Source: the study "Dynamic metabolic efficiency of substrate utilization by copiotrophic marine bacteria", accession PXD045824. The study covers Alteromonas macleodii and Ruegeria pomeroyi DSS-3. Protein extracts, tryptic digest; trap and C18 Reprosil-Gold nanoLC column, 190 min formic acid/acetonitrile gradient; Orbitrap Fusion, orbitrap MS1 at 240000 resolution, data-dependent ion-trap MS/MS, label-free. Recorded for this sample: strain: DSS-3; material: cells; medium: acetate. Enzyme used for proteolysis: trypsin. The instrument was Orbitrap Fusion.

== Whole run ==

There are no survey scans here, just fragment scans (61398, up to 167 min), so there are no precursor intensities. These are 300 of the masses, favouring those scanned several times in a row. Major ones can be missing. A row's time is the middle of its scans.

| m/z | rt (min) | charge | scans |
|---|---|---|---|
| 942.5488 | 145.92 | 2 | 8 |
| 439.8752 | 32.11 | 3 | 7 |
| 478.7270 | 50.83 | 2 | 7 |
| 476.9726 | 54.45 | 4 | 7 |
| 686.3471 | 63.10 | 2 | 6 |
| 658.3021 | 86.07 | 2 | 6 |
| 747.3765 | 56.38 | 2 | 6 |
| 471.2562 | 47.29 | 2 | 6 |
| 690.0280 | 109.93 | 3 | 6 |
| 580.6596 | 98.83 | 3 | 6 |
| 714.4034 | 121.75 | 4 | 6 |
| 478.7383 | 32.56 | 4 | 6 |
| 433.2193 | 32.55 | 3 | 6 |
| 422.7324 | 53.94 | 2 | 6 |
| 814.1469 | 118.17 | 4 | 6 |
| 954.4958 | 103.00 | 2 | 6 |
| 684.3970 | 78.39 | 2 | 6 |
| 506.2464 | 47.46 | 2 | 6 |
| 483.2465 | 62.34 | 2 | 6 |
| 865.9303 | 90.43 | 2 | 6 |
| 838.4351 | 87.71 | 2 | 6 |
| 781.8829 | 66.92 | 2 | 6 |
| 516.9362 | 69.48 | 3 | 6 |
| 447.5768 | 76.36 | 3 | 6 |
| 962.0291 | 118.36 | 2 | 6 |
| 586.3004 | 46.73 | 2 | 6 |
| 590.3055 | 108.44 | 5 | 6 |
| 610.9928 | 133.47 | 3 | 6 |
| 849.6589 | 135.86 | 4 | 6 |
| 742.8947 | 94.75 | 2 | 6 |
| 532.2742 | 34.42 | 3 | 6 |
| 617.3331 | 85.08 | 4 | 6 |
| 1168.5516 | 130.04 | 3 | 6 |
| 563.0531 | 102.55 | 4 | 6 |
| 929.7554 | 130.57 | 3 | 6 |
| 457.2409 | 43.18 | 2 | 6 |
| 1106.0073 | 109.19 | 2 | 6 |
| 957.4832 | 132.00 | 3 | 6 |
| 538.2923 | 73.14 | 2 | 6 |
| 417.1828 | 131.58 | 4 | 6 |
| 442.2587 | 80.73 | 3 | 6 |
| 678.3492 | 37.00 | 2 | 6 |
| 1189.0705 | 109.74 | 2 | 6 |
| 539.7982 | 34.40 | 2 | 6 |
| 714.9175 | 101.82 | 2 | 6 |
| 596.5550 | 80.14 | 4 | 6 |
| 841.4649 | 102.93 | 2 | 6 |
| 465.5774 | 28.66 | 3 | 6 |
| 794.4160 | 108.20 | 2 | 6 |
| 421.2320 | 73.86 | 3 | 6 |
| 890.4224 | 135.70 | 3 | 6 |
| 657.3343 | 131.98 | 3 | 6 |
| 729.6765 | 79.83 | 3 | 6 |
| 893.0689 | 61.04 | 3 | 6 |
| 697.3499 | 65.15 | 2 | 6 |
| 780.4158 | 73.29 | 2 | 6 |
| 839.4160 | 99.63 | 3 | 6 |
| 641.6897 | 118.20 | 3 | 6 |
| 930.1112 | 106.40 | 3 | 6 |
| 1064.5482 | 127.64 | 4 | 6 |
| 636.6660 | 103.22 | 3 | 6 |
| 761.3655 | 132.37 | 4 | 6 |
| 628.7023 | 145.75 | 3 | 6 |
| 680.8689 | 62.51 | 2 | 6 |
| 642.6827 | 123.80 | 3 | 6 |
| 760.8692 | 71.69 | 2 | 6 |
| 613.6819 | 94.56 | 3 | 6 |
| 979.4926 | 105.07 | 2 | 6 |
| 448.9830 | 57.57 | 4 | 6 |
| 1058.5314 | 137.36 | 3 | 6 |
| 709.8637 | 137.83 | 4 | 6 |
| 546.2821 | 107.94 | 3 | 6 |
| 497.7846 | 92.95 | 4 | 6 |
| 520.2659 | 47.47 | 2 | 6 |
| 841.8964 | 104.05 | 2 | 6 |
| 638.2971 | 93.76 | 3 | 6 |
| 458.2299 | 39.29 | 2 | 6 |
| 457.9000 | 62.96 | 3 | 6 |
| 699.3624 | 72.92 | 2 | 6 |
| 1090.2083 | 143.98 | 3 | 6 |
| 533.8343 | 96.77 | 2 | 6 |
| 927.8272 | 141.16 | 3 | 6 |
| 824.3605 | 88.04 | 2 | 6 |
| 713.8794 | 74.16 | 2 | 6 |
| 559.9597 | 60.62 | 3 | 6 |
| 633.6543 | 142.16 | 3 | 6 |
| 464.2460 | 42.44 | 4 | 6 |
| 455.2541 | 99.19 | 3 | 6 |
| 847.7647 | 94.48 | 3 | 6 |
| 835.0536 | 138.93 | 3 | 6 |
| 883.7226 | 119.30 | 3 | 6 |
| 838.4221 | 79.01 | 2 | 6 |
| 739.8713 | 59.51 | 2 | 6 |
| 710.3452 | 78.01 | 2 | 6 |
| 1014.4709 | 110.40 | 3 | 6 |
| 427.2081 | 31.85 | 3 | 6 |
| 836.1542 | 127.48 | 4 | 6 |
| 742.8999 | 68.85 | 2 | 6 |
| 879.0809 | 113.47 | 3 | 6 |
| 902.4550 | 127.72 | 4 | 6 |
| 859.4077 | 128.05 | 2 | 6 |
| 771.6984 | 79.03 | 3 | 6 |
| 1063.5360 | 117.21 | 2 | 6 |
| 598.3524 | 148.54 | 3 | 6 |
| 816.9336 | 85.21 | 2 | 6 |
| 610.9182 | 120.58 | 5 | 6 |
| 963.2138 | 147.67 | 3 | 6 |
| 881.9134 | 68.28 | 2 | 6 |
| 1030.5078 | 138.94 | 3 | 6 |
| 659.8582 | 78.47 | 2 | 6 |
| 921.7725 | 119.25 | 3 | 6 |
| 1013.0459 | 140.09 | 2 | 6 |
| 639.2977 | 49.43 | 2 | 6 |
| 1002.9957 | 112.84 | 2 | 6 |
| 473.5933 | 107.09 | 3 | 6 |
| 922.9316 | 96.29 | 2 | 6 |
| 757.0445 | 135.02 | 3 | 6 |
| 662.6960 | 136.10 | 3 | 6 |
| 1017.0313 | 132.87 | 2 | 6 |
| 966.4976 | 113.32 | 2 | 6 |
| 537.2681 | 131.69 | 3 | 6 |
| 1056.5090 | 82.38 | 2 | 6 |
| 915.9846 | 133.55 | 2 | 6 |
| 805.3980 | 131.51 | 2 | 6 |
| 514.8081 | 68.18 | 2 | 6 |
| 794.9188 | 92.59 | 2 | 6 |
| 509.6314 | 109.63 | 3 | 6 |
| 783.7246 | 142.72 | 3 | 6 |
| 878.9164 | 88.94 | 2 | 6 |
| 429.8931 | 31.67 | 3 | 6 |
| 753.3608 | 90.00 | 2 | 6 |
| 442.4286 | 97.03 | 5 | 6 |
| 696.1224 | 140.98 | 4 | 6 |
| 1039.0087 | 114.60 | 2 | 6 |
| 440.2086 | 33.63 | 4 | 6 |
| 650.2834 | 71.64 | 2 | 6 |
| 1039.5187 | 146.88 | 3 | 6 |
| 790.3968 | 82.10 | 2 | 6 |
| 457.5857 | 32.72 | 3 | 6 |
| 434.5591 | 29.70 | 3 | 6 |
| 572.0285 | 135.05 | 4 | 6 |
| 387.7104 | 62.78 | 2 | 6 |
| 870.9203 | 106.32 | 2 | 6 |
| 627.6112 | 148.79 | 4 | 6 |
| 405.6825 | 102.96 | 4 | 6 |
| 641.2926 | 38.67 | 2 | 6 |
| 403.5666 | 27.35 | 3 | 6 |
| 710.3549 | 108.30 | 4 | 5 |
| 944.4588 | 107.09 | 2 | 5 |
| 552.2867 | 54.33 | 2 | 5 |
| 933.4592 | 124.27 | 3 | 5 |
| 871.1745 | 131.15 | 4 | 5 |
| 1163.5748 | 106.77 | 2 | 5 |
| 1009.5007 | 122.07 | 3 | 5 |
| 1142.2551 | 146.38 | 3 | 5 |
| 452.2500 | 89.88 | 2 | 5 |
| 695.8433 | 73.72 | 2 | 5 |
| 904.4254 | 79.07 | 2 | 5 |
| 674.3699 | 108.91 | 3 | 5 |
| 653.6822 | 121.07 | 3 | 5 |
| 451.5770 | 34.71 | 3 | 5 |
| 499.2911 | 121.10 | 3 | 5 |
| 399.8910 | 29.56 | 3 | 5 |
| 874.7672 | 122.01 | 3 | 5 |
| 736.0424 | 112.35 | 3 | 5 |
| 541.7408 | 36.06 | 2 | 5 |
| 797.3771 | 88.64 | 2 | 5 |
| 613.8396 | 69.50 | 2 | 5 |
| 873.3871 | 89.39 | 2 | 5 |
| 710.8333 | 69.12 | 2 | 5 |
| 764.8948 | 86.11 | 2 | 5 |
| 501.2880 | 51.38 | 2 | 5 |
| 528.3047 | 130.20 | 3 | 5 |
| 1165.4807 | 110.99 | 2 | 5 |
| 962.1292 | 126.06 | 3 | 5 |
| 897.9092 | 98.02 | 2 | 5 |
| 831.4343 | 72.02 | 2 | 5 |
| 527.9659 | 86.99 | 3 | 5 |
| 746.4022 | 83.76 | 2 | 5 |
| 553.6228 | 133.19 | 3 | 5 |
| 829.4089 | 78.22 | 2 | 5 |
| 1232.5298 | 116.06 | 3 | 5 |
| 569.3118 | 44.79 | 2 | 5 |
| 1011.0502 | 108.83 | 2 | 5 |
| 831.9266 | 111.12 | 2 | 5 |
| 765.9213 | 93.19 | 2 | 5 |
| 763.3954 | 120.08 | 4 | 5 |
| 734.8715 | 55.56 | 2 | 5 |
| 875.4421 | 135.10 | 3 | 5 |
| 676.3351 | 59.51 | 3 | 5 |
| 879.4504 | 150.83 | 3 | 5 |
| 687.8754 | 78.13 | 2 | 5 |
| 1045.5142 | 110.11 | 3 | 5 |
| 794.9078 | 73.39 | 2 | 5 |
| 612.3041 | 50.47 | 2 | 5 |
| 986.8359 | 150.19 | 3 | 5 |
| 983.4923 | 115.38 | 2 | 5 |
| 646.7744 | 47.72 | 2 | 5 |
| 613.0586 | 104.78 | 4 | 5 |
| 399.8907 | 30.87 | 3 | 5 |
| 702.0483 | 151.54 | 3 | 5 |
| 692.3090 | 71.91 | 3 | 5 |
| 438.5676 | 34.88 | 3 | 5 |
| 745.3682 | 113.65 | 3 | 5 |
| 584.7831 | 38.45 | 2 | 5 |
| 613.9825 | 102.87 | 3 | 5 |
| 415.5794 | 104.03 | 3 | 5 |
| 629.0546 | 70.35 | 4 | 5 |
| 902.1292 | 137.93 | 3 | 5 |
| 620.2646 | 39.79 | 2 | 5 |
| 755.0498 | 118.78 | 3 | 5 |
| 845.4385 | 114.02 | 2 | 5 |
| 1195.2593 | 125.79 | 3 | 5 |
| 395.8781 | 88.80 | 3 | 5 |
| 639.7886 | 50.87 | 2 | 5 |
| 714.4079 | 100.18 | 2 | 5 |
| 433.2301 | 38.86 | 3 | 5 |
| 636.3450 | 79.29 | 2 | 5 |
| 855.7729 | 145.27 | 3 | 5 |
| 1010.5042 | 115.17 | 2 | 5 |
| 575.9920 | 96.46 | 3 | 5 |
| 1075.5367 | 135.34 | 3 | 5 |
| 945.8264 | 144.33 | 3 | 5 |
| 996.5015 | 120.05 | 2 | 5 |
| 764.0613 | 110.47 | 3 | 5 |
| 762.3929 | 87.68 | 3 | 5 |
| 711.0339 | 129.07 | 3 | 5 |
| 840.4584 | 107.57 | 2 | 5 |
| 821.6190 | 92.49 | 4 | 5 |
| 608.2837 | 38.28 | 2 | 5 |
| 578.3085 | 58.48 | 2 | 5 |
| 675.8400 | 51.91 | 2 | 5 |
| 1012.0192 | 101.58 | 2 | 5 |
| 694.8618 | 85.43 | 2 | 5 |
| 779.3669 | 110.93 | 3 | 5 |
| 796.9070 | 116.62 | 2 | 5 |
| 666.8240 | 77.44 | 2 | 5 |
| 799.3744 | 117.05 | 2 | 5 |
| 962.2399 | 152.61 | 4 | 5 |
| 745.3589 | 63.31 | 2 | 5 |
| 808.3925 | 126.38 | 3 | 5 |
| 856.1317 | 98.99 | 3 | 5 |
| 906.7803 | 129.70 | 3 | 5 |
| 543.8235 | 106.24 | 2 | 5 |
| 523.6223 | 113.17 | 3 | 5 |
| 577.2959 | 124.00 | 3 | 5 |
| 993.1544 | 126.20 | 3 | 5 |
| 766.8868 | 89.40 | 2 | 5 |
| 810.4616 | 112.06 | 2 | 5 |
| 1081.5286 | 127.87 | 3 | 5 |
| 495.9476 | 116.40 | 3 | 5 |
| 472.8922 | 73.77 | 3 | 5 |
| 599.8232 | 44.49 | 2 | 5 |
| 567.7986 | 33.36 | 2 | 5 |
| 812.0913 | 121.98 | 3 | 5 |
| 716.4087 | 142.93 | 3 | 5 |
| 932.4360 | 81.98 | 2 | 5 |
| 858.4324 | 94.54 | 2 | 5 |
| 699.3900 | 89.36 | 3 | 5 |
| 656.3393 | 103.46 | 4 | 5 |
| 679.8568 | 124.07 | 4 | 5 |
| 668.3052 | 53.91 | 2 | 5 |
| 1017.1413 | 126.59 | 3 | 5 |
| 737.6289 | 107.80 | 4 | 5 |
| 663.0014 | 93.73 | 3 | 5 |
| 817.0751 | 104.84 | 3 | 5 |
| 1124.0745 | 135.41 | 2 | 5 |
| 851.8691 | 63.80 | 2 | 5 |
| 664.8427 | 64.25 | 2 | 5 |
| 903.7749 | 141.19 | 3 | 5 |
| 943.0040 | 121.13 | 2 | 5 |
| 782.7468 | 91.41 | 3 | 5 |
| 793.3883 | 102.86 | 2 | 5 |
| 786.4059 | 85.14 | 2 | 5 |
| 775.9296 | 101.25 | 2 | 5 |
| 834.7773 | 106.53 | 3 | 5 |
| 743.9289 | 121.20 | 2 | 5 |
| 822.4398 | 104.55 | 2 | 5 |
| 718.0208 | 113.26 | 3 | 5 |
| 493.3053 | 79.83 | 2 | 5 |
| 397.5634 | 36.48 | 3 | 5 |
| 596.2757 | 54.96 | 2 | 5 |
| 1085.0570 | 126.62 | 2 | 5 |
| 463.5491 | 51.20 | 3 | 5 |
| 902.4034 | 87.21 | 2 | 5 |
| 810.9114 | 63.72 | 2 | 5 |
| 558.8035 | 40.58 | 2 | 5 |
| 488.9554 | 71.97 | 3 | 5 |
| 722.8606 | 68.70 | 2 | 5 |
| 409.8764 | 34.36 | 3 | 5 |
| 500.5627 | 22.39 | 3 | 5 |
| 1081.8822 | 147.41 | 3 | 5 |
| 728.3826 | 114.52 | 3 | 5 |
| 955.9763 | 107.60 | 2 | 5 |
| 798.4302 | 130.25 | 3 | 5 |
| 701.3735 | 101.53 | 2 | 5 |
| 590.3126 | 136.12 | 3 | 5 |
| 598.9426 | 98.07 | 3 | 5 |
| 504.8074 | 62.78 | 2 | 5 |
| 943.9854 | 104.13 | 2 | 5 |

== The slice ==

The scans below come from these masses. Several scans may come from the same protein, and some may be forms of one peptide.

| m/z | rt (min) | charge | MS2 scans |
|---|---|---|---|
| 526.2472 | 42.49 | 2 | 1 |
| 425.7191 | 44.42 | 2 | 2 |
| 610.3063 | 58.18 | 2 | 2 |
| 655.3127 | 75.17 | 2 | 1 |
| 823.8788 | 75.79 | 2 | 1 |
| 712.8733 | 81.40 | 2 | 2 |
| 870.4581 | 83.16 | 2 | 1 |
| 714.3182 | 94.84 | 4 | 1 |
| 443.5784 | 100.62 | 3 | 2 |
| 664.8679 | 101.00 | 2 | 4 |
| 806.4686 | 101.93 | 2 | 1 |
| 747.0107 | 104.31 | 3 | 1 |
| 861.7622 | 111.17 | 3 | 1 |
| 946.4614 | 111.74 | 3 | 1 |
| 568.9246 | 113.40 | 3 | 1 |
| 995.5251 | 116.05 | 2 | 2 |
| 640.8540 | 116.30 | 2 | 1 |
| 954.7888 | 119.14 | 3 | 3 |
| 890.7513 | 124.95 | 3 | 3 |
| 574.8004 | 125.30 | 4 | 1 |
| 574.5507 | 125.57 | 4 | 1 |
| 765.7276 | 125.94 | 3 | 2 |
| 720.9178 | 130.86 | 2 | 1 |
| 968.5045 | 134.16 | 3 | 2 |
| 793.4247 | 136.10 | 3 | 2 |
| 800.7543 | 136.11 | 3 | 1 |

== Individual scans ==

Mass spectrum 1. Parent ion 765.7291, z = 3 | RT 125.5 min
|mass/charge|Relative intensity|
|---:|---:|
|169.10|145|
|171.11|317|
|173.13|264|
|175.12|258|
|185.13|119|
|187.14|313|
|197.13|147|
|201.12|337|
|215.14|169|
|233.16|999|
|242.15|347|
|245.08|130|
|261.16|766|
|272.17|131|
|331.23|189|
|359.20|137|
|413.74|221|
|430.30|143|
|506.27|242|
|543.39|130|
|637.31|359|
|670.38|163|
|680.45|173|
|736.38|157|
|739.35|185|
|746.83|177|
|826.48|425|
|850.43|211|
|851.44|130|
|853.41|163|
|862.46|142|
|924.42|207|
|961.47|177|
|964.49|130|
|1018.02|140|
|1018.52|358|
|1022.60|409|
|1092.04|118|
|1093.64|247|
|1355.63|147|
Ion assignments:
mz,ion
331.23,y3 +LAK
430.30,y4 +V
543.39,y5 +L
680.45,y6 +H
961.47,y18^2
1018.02,y19^2 +I
261.16,b2 +IF
201.12,y2-NH3
233.16,a2
Top candidate: IFISSGDHDMADNIVHLVLAK (90%)

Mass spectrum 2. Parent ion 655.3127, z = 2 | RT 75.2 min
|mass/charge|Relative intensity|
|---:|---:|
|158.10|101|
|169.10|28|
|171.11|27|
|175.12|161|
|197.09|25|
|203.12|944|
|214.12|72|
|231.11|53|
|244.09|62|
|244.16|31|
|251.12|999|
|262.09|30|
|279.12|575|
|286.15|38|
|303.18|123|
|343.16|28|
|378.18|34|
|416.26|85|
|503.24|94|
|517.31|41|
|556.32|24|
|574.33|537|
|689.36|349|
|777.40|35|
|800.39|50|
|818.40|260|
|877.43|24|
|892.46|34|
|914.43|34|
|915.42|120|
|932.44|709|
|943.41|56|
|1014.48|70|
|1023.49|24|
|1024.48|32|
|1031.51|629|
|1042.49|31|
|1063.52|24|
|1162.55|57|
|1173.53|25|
Ion assignments:
mz,ion
175.12,y1 +R
303.18,y3 +GA
416.26,y4 +L
517.31,y5 +T
574.33,y6 +G
689.36,y7 +D
818.40,y8 +E
932.44,y9 +N
1031.51,y10 +V
1162.55,y11 +M
279.12,b2 +FM
378.18,b3 +V
286.15,y3-NH3
556.32,y6-H2O
800.39,y8-H2O
914.43,y9-H2O
915.42,y9-NH3
1014.48,y10-NH3
251.12,a2
171.11,LG internal
214.12,VN internal
231.11,MV internal
244.09,NE internal
343.16,VNE internal
Top candidate: FMVNEDGTLGAR (99%)

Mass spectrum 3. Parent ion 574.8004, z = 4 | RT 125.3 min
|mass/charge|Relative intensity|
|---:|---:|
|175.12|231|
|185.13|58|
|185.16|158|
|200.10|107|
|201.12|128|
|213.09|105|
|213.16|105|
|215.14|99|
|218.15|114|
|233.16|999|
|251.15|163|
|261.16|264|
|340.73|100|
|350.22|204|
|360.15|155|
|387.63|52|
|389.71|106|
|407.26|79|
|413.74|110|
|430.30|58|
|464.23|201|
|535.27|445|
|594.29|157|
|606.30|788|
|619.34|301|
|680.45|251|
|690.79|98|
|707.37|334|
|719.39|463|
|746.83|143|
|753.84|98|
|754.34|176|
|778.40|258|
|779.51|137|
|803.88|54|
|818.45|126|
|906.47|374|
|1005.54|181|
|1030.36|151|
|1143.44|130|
Ion assignments:
mz,ion
218.15,y2 +AK
430.30,y4 +VL
680.45,y6 +HL
340.73,y6^2
779.51,y7 +V
261.16,b2 +IF
201.12,y2-NH3
233.16,a2
350.22,IVH internal
Top candidate: IFISSGDHDMADNIVHLVLAK with an M+1 precursor (90%)

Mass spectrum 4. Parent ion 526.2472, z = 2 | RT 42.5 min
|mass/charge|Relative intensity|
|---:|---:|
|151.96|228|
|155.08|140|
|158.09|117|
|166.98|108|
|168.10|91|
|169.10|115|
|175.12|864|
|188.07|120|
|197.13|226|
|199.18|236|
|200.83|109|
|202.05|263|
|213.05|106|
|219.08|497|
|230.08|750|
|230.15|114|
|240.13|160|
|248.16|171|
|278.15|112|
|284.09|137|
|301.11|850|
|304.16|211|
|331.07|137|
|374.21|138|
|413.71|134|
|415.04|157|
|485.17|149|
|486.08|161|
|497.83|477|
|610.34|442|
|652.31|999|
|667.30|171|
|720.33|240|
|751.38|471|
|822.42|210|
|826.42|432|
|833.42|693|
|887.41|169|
Ion assignments:
mz,ion
175.12,y1 +R
652.31,y6
751.38,y7 +V
822.42,y8 +A
230.08,b2 +ND
301.11,b3 +A
158.09,y1-NH3
213.05,b2-NH3
284.09,b3-NH3
219.08,SM internal
Top candidate: NDAVSMTASR (90%)

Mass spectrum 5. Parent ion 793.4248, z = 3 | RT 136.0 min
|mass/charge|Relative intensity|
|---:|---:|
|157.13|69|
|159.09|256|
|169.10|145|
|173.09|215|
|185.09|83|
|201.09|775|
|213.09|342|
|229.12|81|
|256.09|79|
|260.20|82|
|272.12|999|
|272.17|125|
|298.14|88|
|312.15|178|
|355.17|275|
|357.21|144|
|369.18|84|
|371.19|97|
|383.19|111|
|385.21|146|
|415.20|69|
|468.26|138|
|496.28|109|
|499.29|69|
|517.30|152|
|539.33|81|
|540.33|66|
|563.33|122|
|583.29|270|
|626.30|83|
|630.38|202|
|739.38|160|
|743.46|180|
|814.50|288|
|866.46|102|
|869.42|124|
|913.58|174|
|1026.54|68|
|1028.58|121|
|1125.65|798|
Ion assignments:
mz,ion
260.20,y2 +IK
517.30,y4 +QE
630.38,y5 +L
743.46,y6 +L
814.50,y7 +A
913.58,y8 +V
1125.65,y10 +PD
563.33,y10^2
201.09,b2 +AE
272.12,b3 +A
385.21,b4 +L
739.38,b7 +PAW
499.29,y4-H2O
173.09,a2
357.21,a4
169.10,PA internal
185.09,PD-CO internal
213.09,PD internal
229.12,LD internal
312.15,PDV internal
355.17,PAW internal
383.19,PDVA internal
415.20,WLD internal
468.26,LPAW internal
496.28,PDVAL internal
583.29,PAWLD internal
159.09,imm W
Top candidate: AEALPAWLDSAQPDVALLQEIK (99%)

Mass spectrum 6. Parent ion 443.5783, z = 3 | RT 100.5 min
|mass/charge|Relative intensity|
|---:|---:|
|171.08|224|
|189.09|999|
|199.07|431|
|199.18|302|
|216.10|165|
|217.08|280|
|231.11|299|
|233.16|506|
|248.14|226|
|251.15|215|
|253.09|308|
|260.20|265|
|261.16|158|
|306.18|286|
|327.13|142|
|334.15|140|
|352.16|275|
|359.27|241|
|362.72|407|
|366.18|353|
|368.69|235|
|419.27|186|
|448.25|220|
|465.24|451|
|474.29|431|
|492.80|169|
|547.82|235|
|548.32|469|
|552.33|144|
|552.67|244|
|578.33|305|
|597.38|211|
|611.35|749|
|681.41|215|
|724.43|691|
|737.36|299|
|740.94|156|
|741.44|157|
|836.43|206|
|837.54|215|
Ion assignments:
mz,ion
260.20,y2 +LK
359.27,y3 +V
474.29,y4 +D
611.35,y5 +H
306.18,y5^2
724.43,y6 +L
362.72,y6^2
419.27,y7^2 +I
492.80,y8^2 +F
217.08,b2 +DT
547.82,y9-H2O^2
548.32,y9-NH3^2
199.07,b2-H2O
327.13,b3-H2O
189.09,a2
233.16,FI-CO internal
251.15,LH internal
253.09,HD internal
261.16,FI internal
352.16,HDV internal
366.18,LHD internal
465.24,LHDV internal
Top candidate: DTQFILHDVLK (99%)

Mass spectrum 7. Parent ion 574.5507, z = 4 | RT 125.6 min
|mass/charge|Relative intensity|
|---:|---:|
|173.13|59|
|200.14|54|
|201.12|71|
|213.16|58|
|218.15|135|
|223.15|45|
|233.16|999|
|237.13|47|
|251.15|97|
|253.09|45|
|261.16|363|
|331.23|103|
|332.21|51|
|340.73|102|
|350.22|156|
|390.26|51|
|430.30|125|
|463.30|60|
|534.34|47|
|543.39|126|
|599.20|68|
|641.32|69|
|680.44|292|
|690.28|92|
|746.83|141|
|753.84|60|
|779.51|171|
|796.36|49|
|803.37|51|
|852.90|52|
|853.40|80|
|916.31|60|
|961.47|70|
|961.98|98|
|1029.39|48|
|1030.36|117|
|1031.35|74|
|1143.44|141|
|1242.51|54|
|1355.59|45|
Same neutral mass as scan 1, in a different charge state and at about the same time. Recurring here: scan 1's b2, y3, y4, y5, y6 and y18^2.
Ion assignments:
mz,ion
218.15,y2 +AK
331.23,y3 +L
430.30,y4 +V
543.39,y5 +L
680.44,y6 +H
340.73,y6^2
779.51,y7 +V
390.26,y7^2
961.47,y18^2
641.32,y18^3
261.16,b2 +IF
200.14,y2-H2O
201.12,y2-NH3
233.16,a2
213.16,IV internal
223.15,HL-CO internal
237.13,VH internal
251.15,HL internal
253.09,DH internal
350.22,IVH internal
463.30,IVHL internal
961.98,y18^2 iso1
Top candidate: IFISSGDHDMADNIVHLVLAK (90%)

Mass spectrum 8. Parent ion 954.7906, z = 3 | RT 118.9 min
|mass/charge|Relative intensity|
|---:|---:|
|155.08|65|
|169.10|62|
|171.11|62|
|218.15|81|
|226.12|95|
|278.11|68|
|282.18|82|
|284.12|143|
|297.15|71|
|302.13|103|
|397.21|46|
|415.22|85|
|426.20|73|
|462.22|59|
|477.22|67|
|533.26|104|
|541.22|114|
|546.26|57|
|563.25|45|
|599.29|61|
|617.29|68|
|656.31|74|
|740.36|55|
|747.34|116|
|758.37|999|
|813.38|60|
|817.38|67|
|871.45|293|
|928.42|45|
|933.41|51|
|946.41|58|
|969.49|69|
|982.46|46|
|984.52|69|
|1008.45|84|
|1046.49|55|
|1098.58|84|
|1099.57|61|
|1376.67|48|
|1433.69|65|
Ion assignments:
mz,ion
218.15,y2 +AK
462.22,y4 +ED
533.26,y5 +A
758.37,y7 +PQ
871.45,y8 +I
984.52,y9 +I
1098.58,y10 +N
1376.67,y12 +DY
1433.69,y13 +G
302.13,b3 +ATE
415.22,b4 +L
546.26,b5 +M
617.29,b6 +A
817.38,b8 +AE
946.41,b9 +E
740.36,y7-H2O
155.08,b2-H2O
284.12,b3-H2O
397.21,b4-H2O
599.29,b6-H2O
928.42,b9-H2O
169.10,PA internal
226.12,PQ internal
278.11,YN internal
282.18,PAL internal
297.15,PQA internal
426.20,PQAE internal
541.22,PQAED internal
Top candidate: ATELMAAEEPALMAGDYNIIPQAEDAK (99%)

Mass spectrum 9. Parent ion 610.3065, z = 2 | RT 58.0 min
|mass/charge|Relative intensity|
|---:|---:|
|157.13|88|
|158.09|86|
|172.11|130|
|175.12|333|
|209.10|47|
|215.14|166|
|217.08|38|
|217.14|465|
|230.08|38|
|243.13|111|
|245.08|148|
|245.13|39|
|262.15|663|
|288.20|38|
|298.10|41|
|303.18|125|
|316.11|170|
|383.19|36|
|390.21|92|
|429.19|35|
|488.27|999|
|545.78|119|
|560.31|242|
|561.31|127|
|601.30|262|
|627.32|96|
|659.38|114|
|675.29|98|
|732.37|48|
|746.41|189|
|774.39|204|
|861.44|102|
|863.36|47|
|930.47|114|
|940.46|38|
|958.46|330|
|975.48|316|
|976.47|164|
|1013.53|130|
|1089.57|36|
Ion assignments:
mz,ion
175.12,y1 +R
262.15,y2 +S
488.27,y8^2
545.78,y9^2 +D
245.08,b2 +ED
316.11,b3 +A
429.19,b4 +L
732.37,b6 +FR
958.46,b8 +PE
158.09,y1-NH3
627.32,y5-NH3
774.39,y6-NH3
298.10,b3-H2O
940.46,b8-H2O
217.08,a2
930.47,a8
601.30,p-H2O^2
Top candidate: EDALFRPESR (99%)

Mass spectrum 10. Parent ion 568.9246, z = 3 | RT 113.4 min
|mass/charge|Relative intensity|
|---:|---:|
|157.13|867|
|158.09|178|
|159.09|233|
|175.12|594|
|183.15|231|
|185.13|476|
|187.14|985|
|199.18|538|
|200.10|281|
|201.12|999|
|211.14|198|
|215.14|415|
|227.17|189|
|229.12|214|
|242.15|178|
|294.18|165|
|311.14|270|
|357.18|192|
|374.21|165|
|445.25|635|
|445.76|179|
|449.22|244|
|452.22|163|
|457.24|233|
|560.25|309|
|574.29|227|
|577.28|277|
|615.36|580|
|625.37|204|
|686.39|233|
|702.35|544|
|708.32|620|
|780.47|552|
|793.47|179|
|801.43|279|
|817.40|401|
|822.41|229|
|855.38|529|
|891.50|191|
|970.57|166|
Ion assignments:
mz,ion
449.22,y4
577.28,y5 +Q
708.32,y6 +M
855.38,y7 +F
229.12,b2 +DL
357.18,b3 +Q
560.25,y5-NH3
201.12,a2
200.10,AAG internal
Top candidate: DLQAAGMYFMQNGMK (90%)
Further peaks fit a co-eluting peptide: LALTDLAMADAGIAQAR (3+), giving y1 175.12, b2 185.13, y3 374.21, y4 445.25, y6 615.36, y7 686.39

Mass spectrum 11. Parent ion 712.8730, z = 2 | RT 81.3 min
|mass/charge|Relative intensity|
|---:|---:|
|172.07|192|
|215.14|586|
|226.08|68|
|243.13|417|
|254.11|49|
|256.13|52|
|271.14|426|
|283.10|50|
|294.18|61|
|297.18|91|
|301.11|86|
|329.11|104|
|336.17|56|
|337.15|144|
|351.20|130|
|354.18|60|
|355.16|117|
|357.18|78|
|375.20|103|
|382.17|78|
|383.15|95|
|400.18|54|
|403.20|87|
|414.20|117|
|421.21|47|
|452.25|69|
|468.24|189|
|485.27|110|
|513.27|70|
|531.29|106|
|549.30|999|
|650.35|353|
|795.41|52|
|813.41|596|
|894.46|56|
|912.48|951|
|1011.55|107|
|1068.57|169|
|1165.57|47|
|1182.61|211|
Ion assignments:
mz,ion
294.18,y2 +FK
351.20,y3 +G
452.25,y4 +T
549.30,y5 +P
650.35,y6 +T
813.41,y7 +Y
912.48,y8 +V
1011.55,y9 +V
1068.57,y10 +G
1182.61,y11 +N
243.13,b2 +LE
357.18,b3 +N
414.20,b4 +G
513.27,b5 +V
531.29,y5-H2O
795.41,y7-H2O
894.46,y8-H2O
215.14,a2
485.27,a5
172.07,NG internal
256.13,PTG internal
271.14,NGV internal
283.10,ENG-H2O internal
301.11,ENG internal
400.18,ENGV internal
403.20,PTGF internal
Top candidate: LENGVVYTPTGFK (99%)

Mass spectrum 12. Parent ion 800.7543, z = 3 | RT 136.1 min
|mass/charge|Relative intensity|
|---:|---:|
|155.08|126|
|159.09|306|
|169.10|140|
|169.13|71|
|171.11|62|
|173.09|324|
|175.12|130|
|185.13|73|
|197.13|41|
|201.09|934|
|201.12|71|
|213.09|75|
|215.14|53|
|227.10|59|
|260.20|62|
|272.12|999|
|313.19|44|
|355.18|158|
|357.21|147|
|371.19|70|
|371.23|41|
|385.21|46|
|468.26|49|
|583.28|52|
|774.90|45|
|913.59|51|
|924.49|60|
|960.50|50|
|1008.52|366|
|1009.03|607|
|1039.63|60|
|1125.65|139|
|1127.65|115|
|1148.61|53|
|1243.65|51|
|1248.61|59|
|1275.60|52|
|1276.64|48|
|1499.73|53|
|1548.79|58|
Ion assignments:
mz,ion
260.20,y2 +IK
1125.65,y10
1548.79,y14
774.90,y14^2
1008.52,y18^2
201.09,b2 +AE
272.12,b3 +A
385.21,b4 +L
1275.60,b12
371.23,y3-H2O
173.09,a2
357.21,a4
169.10,PA internal
171.11,VA internal
185.13,AL internal
213.09,PD internal
355.18,PAW internal
371.19,LQE internal
468.26,LPAW internal
159.09,imm W
1009.03,y18^2 iso1
Top candidate: AEALPAWLDSAQPDVALLQEIK with a sodium ion in place of a proton (+21.982 Da) (unlocalised) (40%); alternatively something else (60%)

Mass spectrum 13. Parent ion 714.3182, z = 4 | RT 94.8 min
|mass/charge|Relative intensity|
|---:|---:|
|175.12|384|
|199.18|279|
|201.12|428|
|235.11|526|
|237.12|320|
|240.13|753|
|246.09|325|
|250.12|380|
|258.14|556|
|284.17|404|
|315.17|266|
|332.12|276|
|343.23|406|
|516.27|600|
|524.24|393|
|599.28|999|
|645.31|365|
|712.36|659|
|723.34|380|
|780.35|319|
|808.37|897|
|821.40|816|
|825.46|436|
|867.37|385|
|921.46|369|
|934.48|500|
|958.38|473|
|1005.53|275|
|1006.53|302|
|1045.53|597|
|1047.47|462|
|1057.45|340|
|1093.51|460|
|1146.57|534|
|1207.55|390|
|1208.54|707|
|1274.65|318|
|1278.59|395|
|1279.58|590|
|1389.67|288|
Ion assignments:
mz,ion
284.17,y2 +HK
599.28,y5 +GEE
712.36,y6 +L
825.46,y7 +L
1045.53,y9 +GY
1146.57,y10 +T
1274.65,y12 +GA
1389.67,y13 +D
1208.54,y22^2
958.38,b9
1057.45,b10 +V
524.24,y4-H2O
780.35,b8-H2O
Top candidate: MGIHGNSTC[+57.0215]VMNYDGATGYLLGEEHK (90%)

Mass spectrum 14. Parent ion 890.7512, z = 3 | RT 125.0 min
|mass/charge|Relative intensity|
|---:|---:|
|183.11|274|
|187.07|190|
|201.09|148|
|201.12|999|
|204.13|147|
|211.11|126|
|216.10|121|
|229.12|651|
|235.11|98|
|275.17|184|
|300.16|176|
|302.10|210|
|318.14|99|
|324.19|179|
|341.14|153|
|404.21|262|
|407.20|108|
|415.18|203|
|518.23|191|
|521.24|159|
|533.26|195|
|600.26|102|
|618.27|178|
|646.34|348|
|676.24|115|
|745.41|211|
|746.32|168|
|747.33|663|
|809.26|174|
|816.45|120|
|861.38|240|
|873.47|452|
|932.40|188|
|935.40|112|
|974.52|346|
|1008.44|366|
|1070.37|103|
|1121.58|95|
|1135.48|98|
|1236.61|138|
Ion assignments:
mz,ion
204.13,y2 +GK
275.17,y3 +A
404.21,y4 +E
533.26,y5 +E
646.34,y6 +L
745.41,y7 +V
816.45,y8 +A
873.47,y9 +G
974.52,y10 +T
1121.58,y11 +F
1236.61,y12 +D
618.27,b6
935.40,b9 +PGY
1135.48,b11 +AE
600.26,b6-H2O
300.16,LDA internal
302.10,DAD internal
318.14,PGY internal
415.18,LDAD internal
518.23,PGYAE internal
Top candidate: VSQSDTPGYAELDADFTGAVLEEAGK (99%)

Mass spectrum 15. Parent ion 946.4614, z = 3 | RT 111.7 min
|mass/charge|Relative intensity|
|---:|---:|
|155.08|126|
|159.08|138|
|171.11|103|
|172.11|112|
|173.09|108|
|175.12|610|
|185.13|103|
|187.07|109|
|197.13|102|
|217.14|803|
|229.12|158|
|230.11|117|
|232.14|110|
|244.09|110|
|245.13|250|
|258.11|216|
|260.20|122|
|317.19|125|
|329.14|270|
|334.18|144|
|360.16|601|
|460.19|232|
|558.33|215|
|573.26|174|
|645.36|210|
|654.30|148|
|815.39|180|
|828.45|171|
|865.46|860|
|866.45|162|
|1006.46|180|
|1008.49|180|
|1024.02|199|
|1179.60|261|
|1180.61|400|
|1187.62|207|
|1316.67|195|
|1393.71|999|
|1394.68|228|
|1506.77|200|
Ion assignments: none
Top candidate: unassigned

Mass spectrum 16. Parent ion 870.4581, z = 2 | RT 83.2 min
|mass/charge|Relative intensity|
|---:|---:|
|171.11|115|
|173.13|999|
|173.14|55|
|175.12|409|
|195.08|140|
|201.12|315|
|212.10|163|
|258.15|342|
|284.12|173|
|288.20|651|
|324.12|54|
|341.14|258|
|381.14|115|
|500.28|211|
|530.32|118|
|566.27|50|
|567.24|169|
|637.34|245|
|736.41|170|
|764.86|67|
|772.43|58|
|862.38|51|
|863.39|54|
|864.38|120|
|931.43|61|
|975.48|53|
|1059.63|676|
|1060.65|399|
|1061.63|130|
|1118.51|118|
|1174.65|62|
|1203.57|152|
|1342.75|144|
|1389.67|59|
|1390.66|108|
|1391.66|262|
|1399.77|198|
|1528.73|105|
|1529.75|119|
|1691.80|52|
Ion assignments:
mz,ion
175.12,y1 +R
288.20,y2 +I
500.28,y4 +PD
637.34,y5 +H
736.41,y6 +V
1059.63,y9 +PLI
530.32,y9^2
1174.65,y10 +D
1342.75,y12 +PA
1399.77,y13 +G
212.10,b2 +NP
341.14,b3 +E
195.08,b2-NH3
324.12,b3-NH3
381.14,b4-NH3
284.12,PEG internal
567.24,PEGPAD internal
Top candidate: NPEGPADPLIVHPDIR (99%)

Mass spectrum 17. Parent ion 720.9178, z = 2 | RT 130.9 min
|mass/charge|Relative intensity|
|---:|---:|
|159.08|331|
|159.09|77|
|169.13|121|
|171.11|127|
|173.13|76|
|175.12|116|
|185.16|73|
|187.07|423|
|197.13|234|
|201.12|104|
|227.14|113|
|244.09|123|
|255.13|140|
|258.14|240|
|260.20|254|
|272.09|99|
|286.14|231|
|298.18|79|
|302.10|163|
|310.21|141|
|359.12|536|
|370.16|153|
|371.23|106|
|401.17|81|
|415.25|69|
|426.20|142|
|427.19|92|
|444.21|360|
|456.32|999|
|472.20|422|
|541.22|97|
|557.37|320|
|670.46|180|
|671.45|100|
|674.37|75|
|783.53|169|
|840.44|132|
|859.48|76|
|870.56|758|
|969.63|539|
Ion assignments:
mz,ion
260.20,y2 +IK
456.32,y4 +PV
557.37,y5 +T
783.53,y7 +LL
870.56,y8 +S
969.63,y9 +V
187.07,b2 +DA
302.10,b3 +D
359.12,b4 +G
472.20,b5 +L
159.08,a2
444.21,a5
169.13,PV-CO internal
171.11,GL internal
173.13,SL-CO internal
197.13,PV internal
201.12,SL internal
244.09,ADG internal
286.14,DGL internal
298.18,TPV internal
310.21,PVI internal
415.25,SLLT internal
Top candidate: DADGLVSLLTPVIK (99%)

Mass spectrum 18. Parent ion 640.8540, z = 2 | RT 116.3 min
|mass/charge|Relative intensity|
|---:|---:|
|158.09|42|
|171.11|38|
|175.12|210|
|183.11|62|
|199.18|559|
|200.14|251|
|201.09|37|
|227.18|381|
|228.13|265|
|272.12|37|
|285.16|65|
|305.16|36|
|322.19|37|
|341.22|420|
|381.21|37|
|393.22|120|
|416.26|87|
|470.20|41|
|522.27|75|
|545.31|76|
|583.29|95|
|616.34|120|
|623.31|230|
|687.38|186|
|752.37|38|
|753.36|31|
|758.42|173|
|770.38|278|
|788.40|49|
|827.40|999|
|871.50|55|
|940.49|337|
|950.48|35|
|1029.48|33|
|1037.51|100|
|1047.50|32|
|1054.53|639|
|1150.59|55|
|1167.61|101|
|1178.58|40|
Ion assignments:
mz,ion
175.12,y1 +R
322.19,y2 +F
393.22,y3 +A
522.27,y4 +E
623.31,y5 +T
770.38,y6 +F
827.40,y7 +G
940.49,y8 +L
1054.53,y9 +N
1167.61,y10 +L
227.18,b2 +IL
341.22,b3 +N
158.09,y1-NH3
305.16,y2-NH3
752.37,y6-H2O
753.36,y6-NH3
1037.51,y9-NH3
1150.59,y10-NH3
199.18,a2
171.11,LG internal
200.14,LN-CO internal
201.09,EA internal
228.13,LN internal
285.16,NLG internal
Top candidate: ILNLGFTEAFR (99%)
Further peaks fit a co-eluting peptide: QPFNLSTMQLAAAEAAVR (3+), giving y4 416.26, y5 545.31, y6 616.34, y7 687.38, y8 758.42, b7 788.40, y9 871.50

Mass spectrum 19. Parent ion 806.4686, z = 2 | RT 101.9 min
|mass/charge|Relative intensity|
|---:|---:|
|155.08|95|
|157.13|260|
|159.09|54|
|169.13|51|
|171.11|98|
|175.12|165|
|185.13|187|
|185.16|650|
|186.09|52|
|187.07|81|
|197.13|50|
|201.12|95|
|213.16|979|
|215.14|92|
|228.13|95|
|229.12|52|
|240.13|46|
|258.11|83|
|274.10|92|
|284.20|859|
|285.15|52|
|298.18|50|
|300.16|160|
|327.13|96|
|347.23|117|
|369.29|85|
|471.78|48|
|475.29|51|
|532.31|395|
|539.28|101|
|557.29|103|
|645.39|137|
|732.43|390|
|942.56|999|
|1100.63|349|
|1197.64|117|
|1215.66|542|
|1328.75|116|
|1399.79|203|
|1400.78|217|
Ion assignments:
mz,ion
347.23,y3 +SIK
475.29,y4 +Q
532.31,y5 +G
645.39,y6 +I
732.43,y7 +S
942.56,y9 +PI
471.78,y9^2
1100.63,y11 +GT
1215.66,y12 +D
1328.75,y13 +I
1399.79,y14 +A
213.16,b2 +IV
284.20,b3 +A
1197.64,y12-H2O
185.16,a2
157.13,AI-CO internal
171.11,VA internal
185.13,AI internal
186.09,GQ internal
201.12,IS internal
229.12,ID internal
274.10,DGT internal
298.18,PIS internal
300.16,AID internal
1400.78,y14 iso1
Top candidate: IVAIDGTPISIGQSIK (99%)

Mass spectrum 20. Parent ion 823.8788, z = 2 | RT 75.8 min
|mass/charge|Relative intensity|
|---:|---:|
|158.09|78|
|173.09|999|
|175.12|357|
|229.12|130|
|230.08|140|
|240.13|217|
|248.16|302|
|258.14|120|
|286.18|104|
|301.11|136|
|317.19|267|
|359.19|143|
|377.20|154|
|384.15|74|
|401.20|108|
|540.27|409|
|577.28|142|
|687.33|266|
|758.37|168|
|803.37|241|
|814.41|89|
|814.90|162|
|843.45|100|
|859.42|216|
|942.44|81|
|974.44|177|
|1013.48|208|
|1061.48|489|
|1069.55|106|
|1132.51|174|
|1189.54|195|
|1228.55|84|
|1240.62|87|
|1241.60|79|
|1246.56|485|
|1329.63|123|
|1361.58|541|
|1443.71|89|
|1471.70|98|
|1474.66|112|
Ion assignments:
mz,ion
248.16,y2 +TK
377.20,y3 +E
540.27,y4 +Y
687.33,y5 +F
758.37,y6 +A
859.42,y7 +T
974.44,y8 +D
1061.48,y9 +S
1132.51,y10 +A
1189.54,y11 +G
1246.56,y12 +G
1361.58,y13 +D
1474.66,y14 +L
173.09,b2 +TA
286.18,b3 +L
401.20,b4 +D
359.19,y3-H2O
1228.55,y12-H2O
230.08,DGG internal
301.11,DGGA internal
Top candidate: TALDGGASDTAFYETK (99%)
Further peaks fit a co-eluting peptide: ASVMNIARPEMEAAR (2+), giving y1 175.12, b3 258.14, y3 317.19, y5 577.28, y7 803.37, b8 843.45, b10 1069.55, b12 1329.63, b14 1471.70

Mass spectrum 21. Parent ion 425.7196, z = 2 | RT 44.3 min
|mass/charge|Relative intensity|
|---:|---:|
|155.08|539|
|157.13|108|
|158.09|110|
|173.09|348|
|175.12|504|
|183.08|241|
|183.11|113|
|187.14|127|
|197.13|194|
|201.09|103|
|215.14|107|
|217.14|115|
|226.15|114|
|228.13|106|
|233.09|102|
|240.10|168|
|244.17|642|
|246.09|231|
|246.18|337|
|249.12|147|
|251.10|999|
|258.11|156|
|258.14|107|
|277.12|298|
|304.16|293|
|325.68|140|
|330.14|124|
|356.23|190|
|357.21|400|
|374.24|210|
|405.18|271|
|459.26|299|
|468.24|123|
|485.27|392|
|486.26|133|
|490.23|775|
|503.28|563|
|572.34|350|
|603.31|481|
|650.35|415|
Ion assignments:
mz,ion
246.18,y2 +VK
374.24,y3 +Q
503.28,y4 +E
650.35,y5 +F
325.68,y5^2
201.09,b2 +EA
356.23,y3-H2O
357.21,y3-NH3
485.27,y4-H2O
183.08,b2-H2O
330.14,b3-H2O
173.09,a2
405.18,FEQ internal
Top candidate: EAFEQVK (95%)

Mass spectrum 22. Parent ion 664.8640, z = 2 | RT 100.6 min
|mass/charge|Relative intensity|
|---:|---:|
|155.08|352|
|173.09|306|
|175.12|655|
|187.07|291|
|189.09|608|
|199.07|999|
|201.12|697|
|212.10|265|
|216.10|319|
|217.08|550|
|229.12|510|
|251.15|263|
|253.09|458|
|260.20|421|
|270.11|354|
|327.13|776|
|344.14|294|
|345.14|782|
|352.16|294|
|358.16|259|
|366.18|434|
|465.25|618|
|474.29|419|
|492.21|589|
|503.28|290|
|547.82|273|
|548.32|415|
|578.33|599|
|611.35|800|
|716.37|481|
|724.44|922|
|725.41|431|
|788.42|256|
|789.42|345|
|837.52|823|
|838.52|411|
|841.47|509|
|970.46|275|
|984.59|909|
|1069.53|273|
Same neutral mass as scan 6, at another charge and at about the same time. Recurring here: scan 6's b2, y2, y4, y5 and y6.
Ion assignments:
mz,ion
260.20,y2 +LK
474.29,y4 +DV
611.35,y5 +H
724.44,y6 +L
837.52,y7 +I
984.59,y8 +F
217.08,b2 +DT
345.14,b3 +Q
492.21,b4 +F
970.46,b8
1069.53,b9 +V
547.82,y9-H2O^2
548.32,y9-NH3^2
199.07,b2-H2O
327.13,b3-H2O
189.09,a2
251.15,LH internal
253.09,HD internal
352.16,HDV internal
366.18,LHD internal
465.25,LHDV internal
Top candidate: DTQFILHDVLK (99%)

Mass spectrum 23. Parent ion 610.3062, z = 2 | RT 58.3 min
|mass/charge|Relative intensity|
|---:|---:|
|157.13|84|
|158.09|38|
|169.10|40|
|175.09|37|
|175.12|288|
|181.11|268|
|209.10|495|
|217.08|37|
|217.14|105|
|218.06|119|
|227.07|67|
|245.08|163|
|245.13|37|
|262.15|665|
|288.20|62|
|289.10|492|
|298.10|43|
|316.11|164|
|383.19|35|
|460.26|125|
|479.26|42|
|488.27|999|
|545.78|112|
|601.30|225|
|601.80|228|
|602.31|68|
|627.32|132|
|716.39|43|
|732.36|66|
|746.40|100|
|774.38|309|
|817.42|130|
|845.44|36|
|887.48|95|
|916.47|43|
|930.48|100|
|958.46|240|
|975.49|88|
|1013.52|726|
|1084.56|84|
Same precursor as scan 9 and at about the same time. The peaks in common include scan 9's b2, b3, b6, b8, y1, y2, y8^2 and y9^2.
Ion assignments:
mz,ion
175.12,y1 +R
262.15,y2 +S
488.27,y8^2
545.78,y9^2 +D
245.08,b2 +ED
316.11,b3 +A
732.36,b6 +LFR
958.46,b8 +PE
158.09,y1-NH3
245.13,y2-NH3
627.32,y5-NH3
774.38,y6-NH3
887.48,y7-NH3
479.26,y8-H2O^2
227.07,b2-H2O
298.10,b3-H2O
217.08,a2
601.30,p-H2O^2
601.80,p-H2O^2 iso1
Top candidate: EDALFRPESR (99%)

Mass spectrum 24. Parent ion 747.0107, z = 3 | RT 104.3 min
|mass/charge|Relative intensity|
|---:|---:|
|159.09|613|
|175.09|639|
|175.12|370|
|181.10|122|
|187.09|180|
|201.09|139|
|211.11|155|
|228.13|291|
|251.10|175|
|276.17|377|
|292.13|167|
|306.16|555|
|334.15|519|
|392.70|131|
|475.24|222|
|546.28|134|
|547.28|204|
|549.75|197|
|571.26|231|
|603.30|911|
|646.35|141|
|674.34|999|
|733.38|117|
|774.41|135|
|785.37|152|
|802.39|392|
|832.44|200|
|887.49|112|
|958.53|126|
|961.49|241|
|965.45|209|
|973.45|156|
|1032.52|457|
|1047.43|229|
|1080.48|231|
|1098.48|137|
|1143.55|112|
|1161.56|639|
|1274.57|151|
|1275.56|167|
Ion assignments:
mz,ion
175.12,y1 +R
475.24,y3 +WN
546.28,y4 +A
603.30,y5 +G
674.34,y6 +A
802.39,y7 +Q
965.45,y8 +Y
1080.48,y9 +D
228.13,b2 +VQ
973.45,b9
1274.57,b11 +WD
785.37,y7-NH3
211.11,b2-NH3
571.26,b10-H2O^2
251.10,YS internal
292.13,YQ internal
159.09,imm W
1275.56,b11 iso1
Top candidate: VQGPGHYSFWDYQAGAWNR (99%)
Further peaks fit a co-eluting peptide: FWEAEVQELTDK (2+), giving b2 334.15, y7 832.44, y8 961.49, y9 1032.52, y10 1161.56

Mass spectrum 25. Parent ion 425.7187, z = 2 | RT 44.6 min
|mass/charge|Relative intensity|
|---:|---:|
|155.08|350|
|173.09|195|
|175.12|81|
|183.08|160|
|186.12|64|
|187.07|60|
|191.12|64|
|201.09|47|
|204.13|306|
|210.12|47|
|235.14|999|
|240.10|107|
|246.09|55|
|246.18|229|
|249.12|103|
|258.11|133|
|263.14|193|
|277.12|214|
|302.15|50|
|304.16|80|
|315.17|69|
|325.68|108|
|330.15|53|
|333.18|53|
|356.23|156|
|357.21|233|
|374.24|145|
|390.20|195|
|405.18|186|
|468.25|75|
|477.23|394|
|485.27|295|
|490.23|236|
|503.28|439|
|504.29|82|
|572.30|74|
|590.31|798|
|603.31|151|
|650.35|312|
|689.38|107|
Same precursor as scan 21 and at about the same time. Shared peaks include scan 21's b2, y2, y3, y4, y5 and y5^2.
Ion assignments:
mz,ion
246.18,y2 +VK
374.24,y3 +Q
503.28,y4 +E
650.35,y5 +F
325.68,y5^2
201.09,b2 +EA
356.23,y3-H2O
357.21,y3-NH3
485.27,y4-H2O
183.08,b2-H2O
330.15,b3-H2O
173.09,a2
405.18,FEQ internal
Top candidate: EAFEQVK (99%)

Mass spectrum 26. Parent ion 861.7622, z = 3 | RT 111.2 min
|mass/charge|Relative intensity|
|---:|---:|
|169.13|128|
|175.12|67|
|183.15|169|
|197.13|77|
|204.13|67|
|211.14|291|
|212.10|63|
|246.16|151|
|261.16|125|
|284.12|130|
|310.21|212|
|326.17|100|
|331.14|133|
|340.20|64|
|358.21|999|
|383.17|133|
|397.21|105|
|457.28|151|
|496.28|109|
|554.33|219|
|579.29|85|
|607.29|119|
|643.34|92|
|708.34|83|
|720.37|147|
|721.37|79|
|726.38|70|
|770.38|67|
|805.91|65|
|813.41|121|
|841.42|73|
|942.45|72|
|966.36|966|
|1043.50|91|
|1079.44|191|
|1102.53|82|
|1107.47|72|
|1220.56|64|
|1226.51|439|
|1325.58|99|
Ion assignments:
mz,ion
204.13,y2 +GK
261.16,y3 +G
358.21,y4 +P
457.28,y5 +V
554.33,y6 +P
726.38,y8 +GD
813.41,y9 +S
942.45,y10 +E
1043.50,y11 +T
331.14,b3 +LC[+57.0215]G
607.29,b5 +LY
720.37,b6 +L
1102.53,b10
340.20,y4-H2O
579.29,a5
212.10,PGG internal
326.17,PVE internal
383.17,PNGN internal
Top candidate: LC[+57.0215]GLYLPNGNPVELTESGDPVPGGK (99%)

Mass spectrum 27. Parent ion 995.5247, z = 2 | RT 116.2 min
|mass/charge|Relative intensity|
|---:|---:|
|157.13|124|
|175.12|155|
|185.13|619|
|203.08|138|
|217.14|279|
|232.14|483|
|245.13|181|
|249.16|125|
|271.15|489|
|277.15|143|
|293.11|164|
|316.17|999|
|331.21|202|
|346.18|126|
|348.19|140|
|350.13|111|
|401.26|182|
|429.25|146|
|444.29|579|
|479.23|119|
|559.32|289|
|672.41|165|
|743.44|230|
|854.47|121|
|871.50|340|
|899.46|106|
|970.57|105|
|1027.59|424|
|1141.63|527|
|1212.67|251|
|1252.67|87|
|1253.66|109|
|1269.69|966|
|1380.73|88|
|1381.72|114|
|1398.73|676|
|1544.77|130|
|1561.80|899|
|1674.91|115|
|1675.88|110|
Ion assignments:
mz,ion
175.12,y1 +R
232.14,y2 +G
331.21,y3 +V
444.29,y4 +L
559.32,y5 +D
672.41,y6 +L
743.44,y7 +A
871.50,y8 +Q
970.57,y9 +V
1027.59,y10 +G
1141.63,y11 +N
1212.67,y12 +A
1269.69,y13 +G
1398.73,y14 +E
1561.80,y15 +Y
185.13,b2 +IA
316.17,b3 +M
429.25,b4 +I
854.47,y8-NH3
1252.67,y13-NH3
1380.73,y14-H2O
1381.72,y14-NH3
1544.77,y15-NH3
157.13,a2
401.26,a4
203.08,AM internal
217.14,MI-CO internal
245.13,MI internal
249.16,IY-CO internal
277.15,IY internal
293.11,YE internal
350.13,YEG internal
479.23,AMIY internal
Top candidate: IAMIYEGANGVQALDLVGR (99%)

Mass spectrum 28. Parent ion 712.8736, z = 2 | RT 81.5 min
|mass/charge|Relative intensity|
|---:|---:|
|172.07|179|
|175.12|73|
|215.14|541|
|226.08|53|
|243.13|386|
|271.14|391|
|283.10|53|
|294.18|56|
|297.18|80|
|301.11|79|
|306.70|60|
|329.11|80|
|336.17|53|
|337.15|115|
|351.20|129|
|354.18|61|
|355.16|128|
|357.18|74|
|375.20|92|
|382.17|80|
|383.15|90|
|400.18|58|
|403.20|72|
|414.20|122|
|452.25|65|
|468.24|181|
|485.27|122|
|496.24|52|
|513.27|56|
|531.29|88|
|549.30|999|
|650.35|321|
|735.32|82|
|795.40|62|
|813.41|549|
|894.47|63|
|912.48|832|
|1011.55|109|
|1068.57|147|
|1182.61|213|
Same precursor as scan 11 and at about the same time. Shared peaks include scan 11's y4, y5, y6, y7, y8, y9, y10 and y11.
Ion assignments:
mz,ion
294.18,y2 +FK
351.20,y3 +G
452.25,y4 +T
549.30,y5 +P
650.35,y6 +T
813.41,y7 +Y
912.48,y8 +V
1011.55,y9 +V
1068.57,y10 +G
1182.61,y11 +N
243.13,b2 +LE
357.18,b3 +N
414.20,b4 +G
513.27,b5 +V
531.29,y5-H2O
795.40,y7-H2O
894.47,y8-H2O
496.24,b5-NH3
215.14,a2
485.27,a5
172.07,NG internal
271.14,NGV internal
283.10,ENG-H2O internal
301.11,ENG internal
400.18,ENGV internal
403.20,PTGF internal
Top candidate: LENGVVYTPTGFK (99%)

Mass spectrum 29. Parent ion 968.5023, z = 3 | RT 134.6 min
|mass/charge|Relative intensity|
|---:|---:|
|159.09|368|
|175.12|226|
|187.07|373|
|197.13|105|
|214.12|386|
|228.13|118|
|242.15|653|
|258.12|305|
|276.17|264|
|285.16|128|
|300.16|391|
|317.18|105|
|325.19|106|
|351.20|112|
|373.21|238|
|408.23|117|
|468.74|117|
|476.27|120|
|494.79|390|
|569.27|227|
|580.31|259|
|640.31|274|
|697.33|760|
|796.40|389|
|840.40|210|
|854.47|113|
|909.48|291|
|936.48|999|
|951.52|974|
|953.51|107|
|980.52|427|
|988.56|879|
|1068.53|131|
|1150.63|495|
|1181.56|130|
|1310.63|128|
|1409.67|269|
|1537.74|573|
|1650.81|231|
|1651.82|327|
Ion assignments:
mz,ion
351.20,y3 +GFK
569.27,y5 +SM
640.31,y6 +A
697.33,y7 +G
796.40,y8 +V
909.48,y9 +L
980.52,y10 +A
1150.63,y12 +GL
187.07,b2 +GE
300.16,b3 +L
228.13,GIG internal
242.15,GLA internal
Top candidate: GELQPGGTIVEGTAGNTGIGLALVGASMGFK with an M+1 precursor (90%)

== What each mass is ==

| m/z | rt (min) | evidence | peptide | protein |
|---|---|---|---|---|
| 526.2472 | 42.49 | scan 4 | NDAVSMTASR | ABC transporter permease subunit (A0A850LC68) |
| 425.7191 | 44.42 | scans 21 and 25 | EAFEQVK | 3-methylmercaptopropionyl-CoA dehydrogenase (Q5LPD3) |
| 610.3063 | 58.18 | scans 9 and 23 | EDALFRPESR | xth |
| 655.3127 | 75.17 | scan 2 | FMVNEDGTLGAR | 3-methylmercaptopropionyl-CoA dehydrogenase (Q5LPD3) |
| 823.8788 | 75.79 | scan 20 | TALDGGASDTAFYETK | 3-methylmercaptopropionyl-CoA dehydrogenase (Q5LPD3) |
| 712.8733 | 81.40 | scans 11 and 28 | LENGVVYTPTGFK | 3-methylmercaptopropionyl-CoA dehydrogenase (Q5LPD3) |
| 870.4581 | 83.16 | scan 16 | NPEGPADPLIVHPDIR | 3-methylmercaptopropionyl-CoA dehydrogenase (Q5LPD3) |
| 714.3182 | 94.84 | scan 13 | MGIHGNSTC[+57.0215]VMNYDGATGYLLGEEHK | 3-methylmercaptopropionyl-CoA dehydrogenase (Q5LPD3) |
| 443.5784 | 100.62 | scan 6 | DTQFILHDVLK | 3-methylmercaptopropionyl-CoA dehydrogenase (Q5LPD3) |
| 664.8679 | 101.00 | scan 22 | DTQFILHDVLK | 3-methylmercaptopropionyl-CoA dehydrogenase (Q5LPD3) |
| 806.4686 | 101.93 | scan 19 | IVAIDGTPISIGQSIK | ABC transporter permease subunit (A0A850LC68) |
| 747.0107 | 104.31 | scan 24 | VQGPGHYSFWDYQAGAWNR | xth |
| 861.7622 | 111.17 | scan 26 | LC[+57.0215]GLYLPNGNPVELTESGDPVPGGK | xth |
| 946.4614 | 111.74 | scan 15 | no label | - |
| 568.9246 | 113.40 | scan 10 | DLQAAGMYFMQNGMK | 3-methylmercaptopropionyl-CoA dehydrogenase (Q5LPD3) |
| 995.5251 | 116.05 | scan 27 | IAMIYEGANGVQALDLVGR | 3-methylmercaptopropionyl-CoA dehydrogenase (Q5LPD3) |
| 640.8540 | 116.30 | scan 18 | ILNLGFTEAFR | xth |
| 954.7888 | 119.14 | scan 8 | ATELMAAEEPALMAGDYNIIPQAEDAK | xth |
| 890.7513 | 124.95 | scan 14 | VSQSDTPGYAELDADFTGAVLEEAGK | 3-methylmercaptopropionyl-CoA dehydrogenase (Q5LPD3) |
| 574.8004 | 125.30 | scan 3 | IFISSGDHDMADNIVHLVLAK with an M+1 precursor | 3-methylmercaptopropionyl-CoA dehydrogenase (Q5LPD3) |
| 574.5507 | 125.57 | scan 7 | IFISSGDHDMADNIVHLVLAK | 3-methylmercaptopropionyl-CoA dehydrogenase (Q5LPD3) |
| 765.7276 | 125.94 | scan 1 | IFISSGDHDMADNIVHLVLAK | 3-methylmercaptopropionyl-CoA dehydrogenase (Q5LPD3) |
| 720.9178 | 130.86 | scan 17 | DADGLVSLLTPVIK | 3-methylmercaptopropionyl-CoA dehydrogenase (Q5LPD3) |
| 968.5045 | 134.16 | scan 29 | GELQPGGTIVEGTAGNTGIGLALVGASMGFK with an M+1 precursor | Pyridoxal-phosphate dependent enzyme (Q5LS49) |
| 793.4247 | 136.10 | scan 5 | AEALPAWLDSAQPDVALLQEIK | xth |
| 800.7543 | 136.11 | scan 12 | AEALPAWLDSAQPDVALLQEIK plus a sodium ion in place of a proton (+21.982 Da), site not determined (only a guess) | xth, if the peptide is right |

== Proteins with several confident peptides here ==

- Scans 1, 2, 3, 6, 7, 10, 11, 13, 14, 16, 17, 20, 21, 22, 25, 27 and 28: 12 peptides of 3-methylmercaptopropionyl-CoA dehydrogenase (SPO2915, Q5LPD3). These scans cover residues 10-46, 66-85, 194-214, 233-244, 256-281, 330-345, 379-392, 430-448, 493-507 and 541-556 of its 593 residues.
- Scans 4 and 19: 2 peptides of ABC transporter permease subunit (HW564_00075, A0A850LC68). These scans cover residues 127-136 and 156-171 of its 421 residues.
- Scans 5, 8, 9, 18, 23, 24 and 26: 6 peptides of Exodeoxyribonuclease III (xth, Q5LQI1). These scans cover residues 15-36, 104-128, 143-169, 176-185, 191-201 and 204-222 of its 268 residues. Scan 12 may belong here too.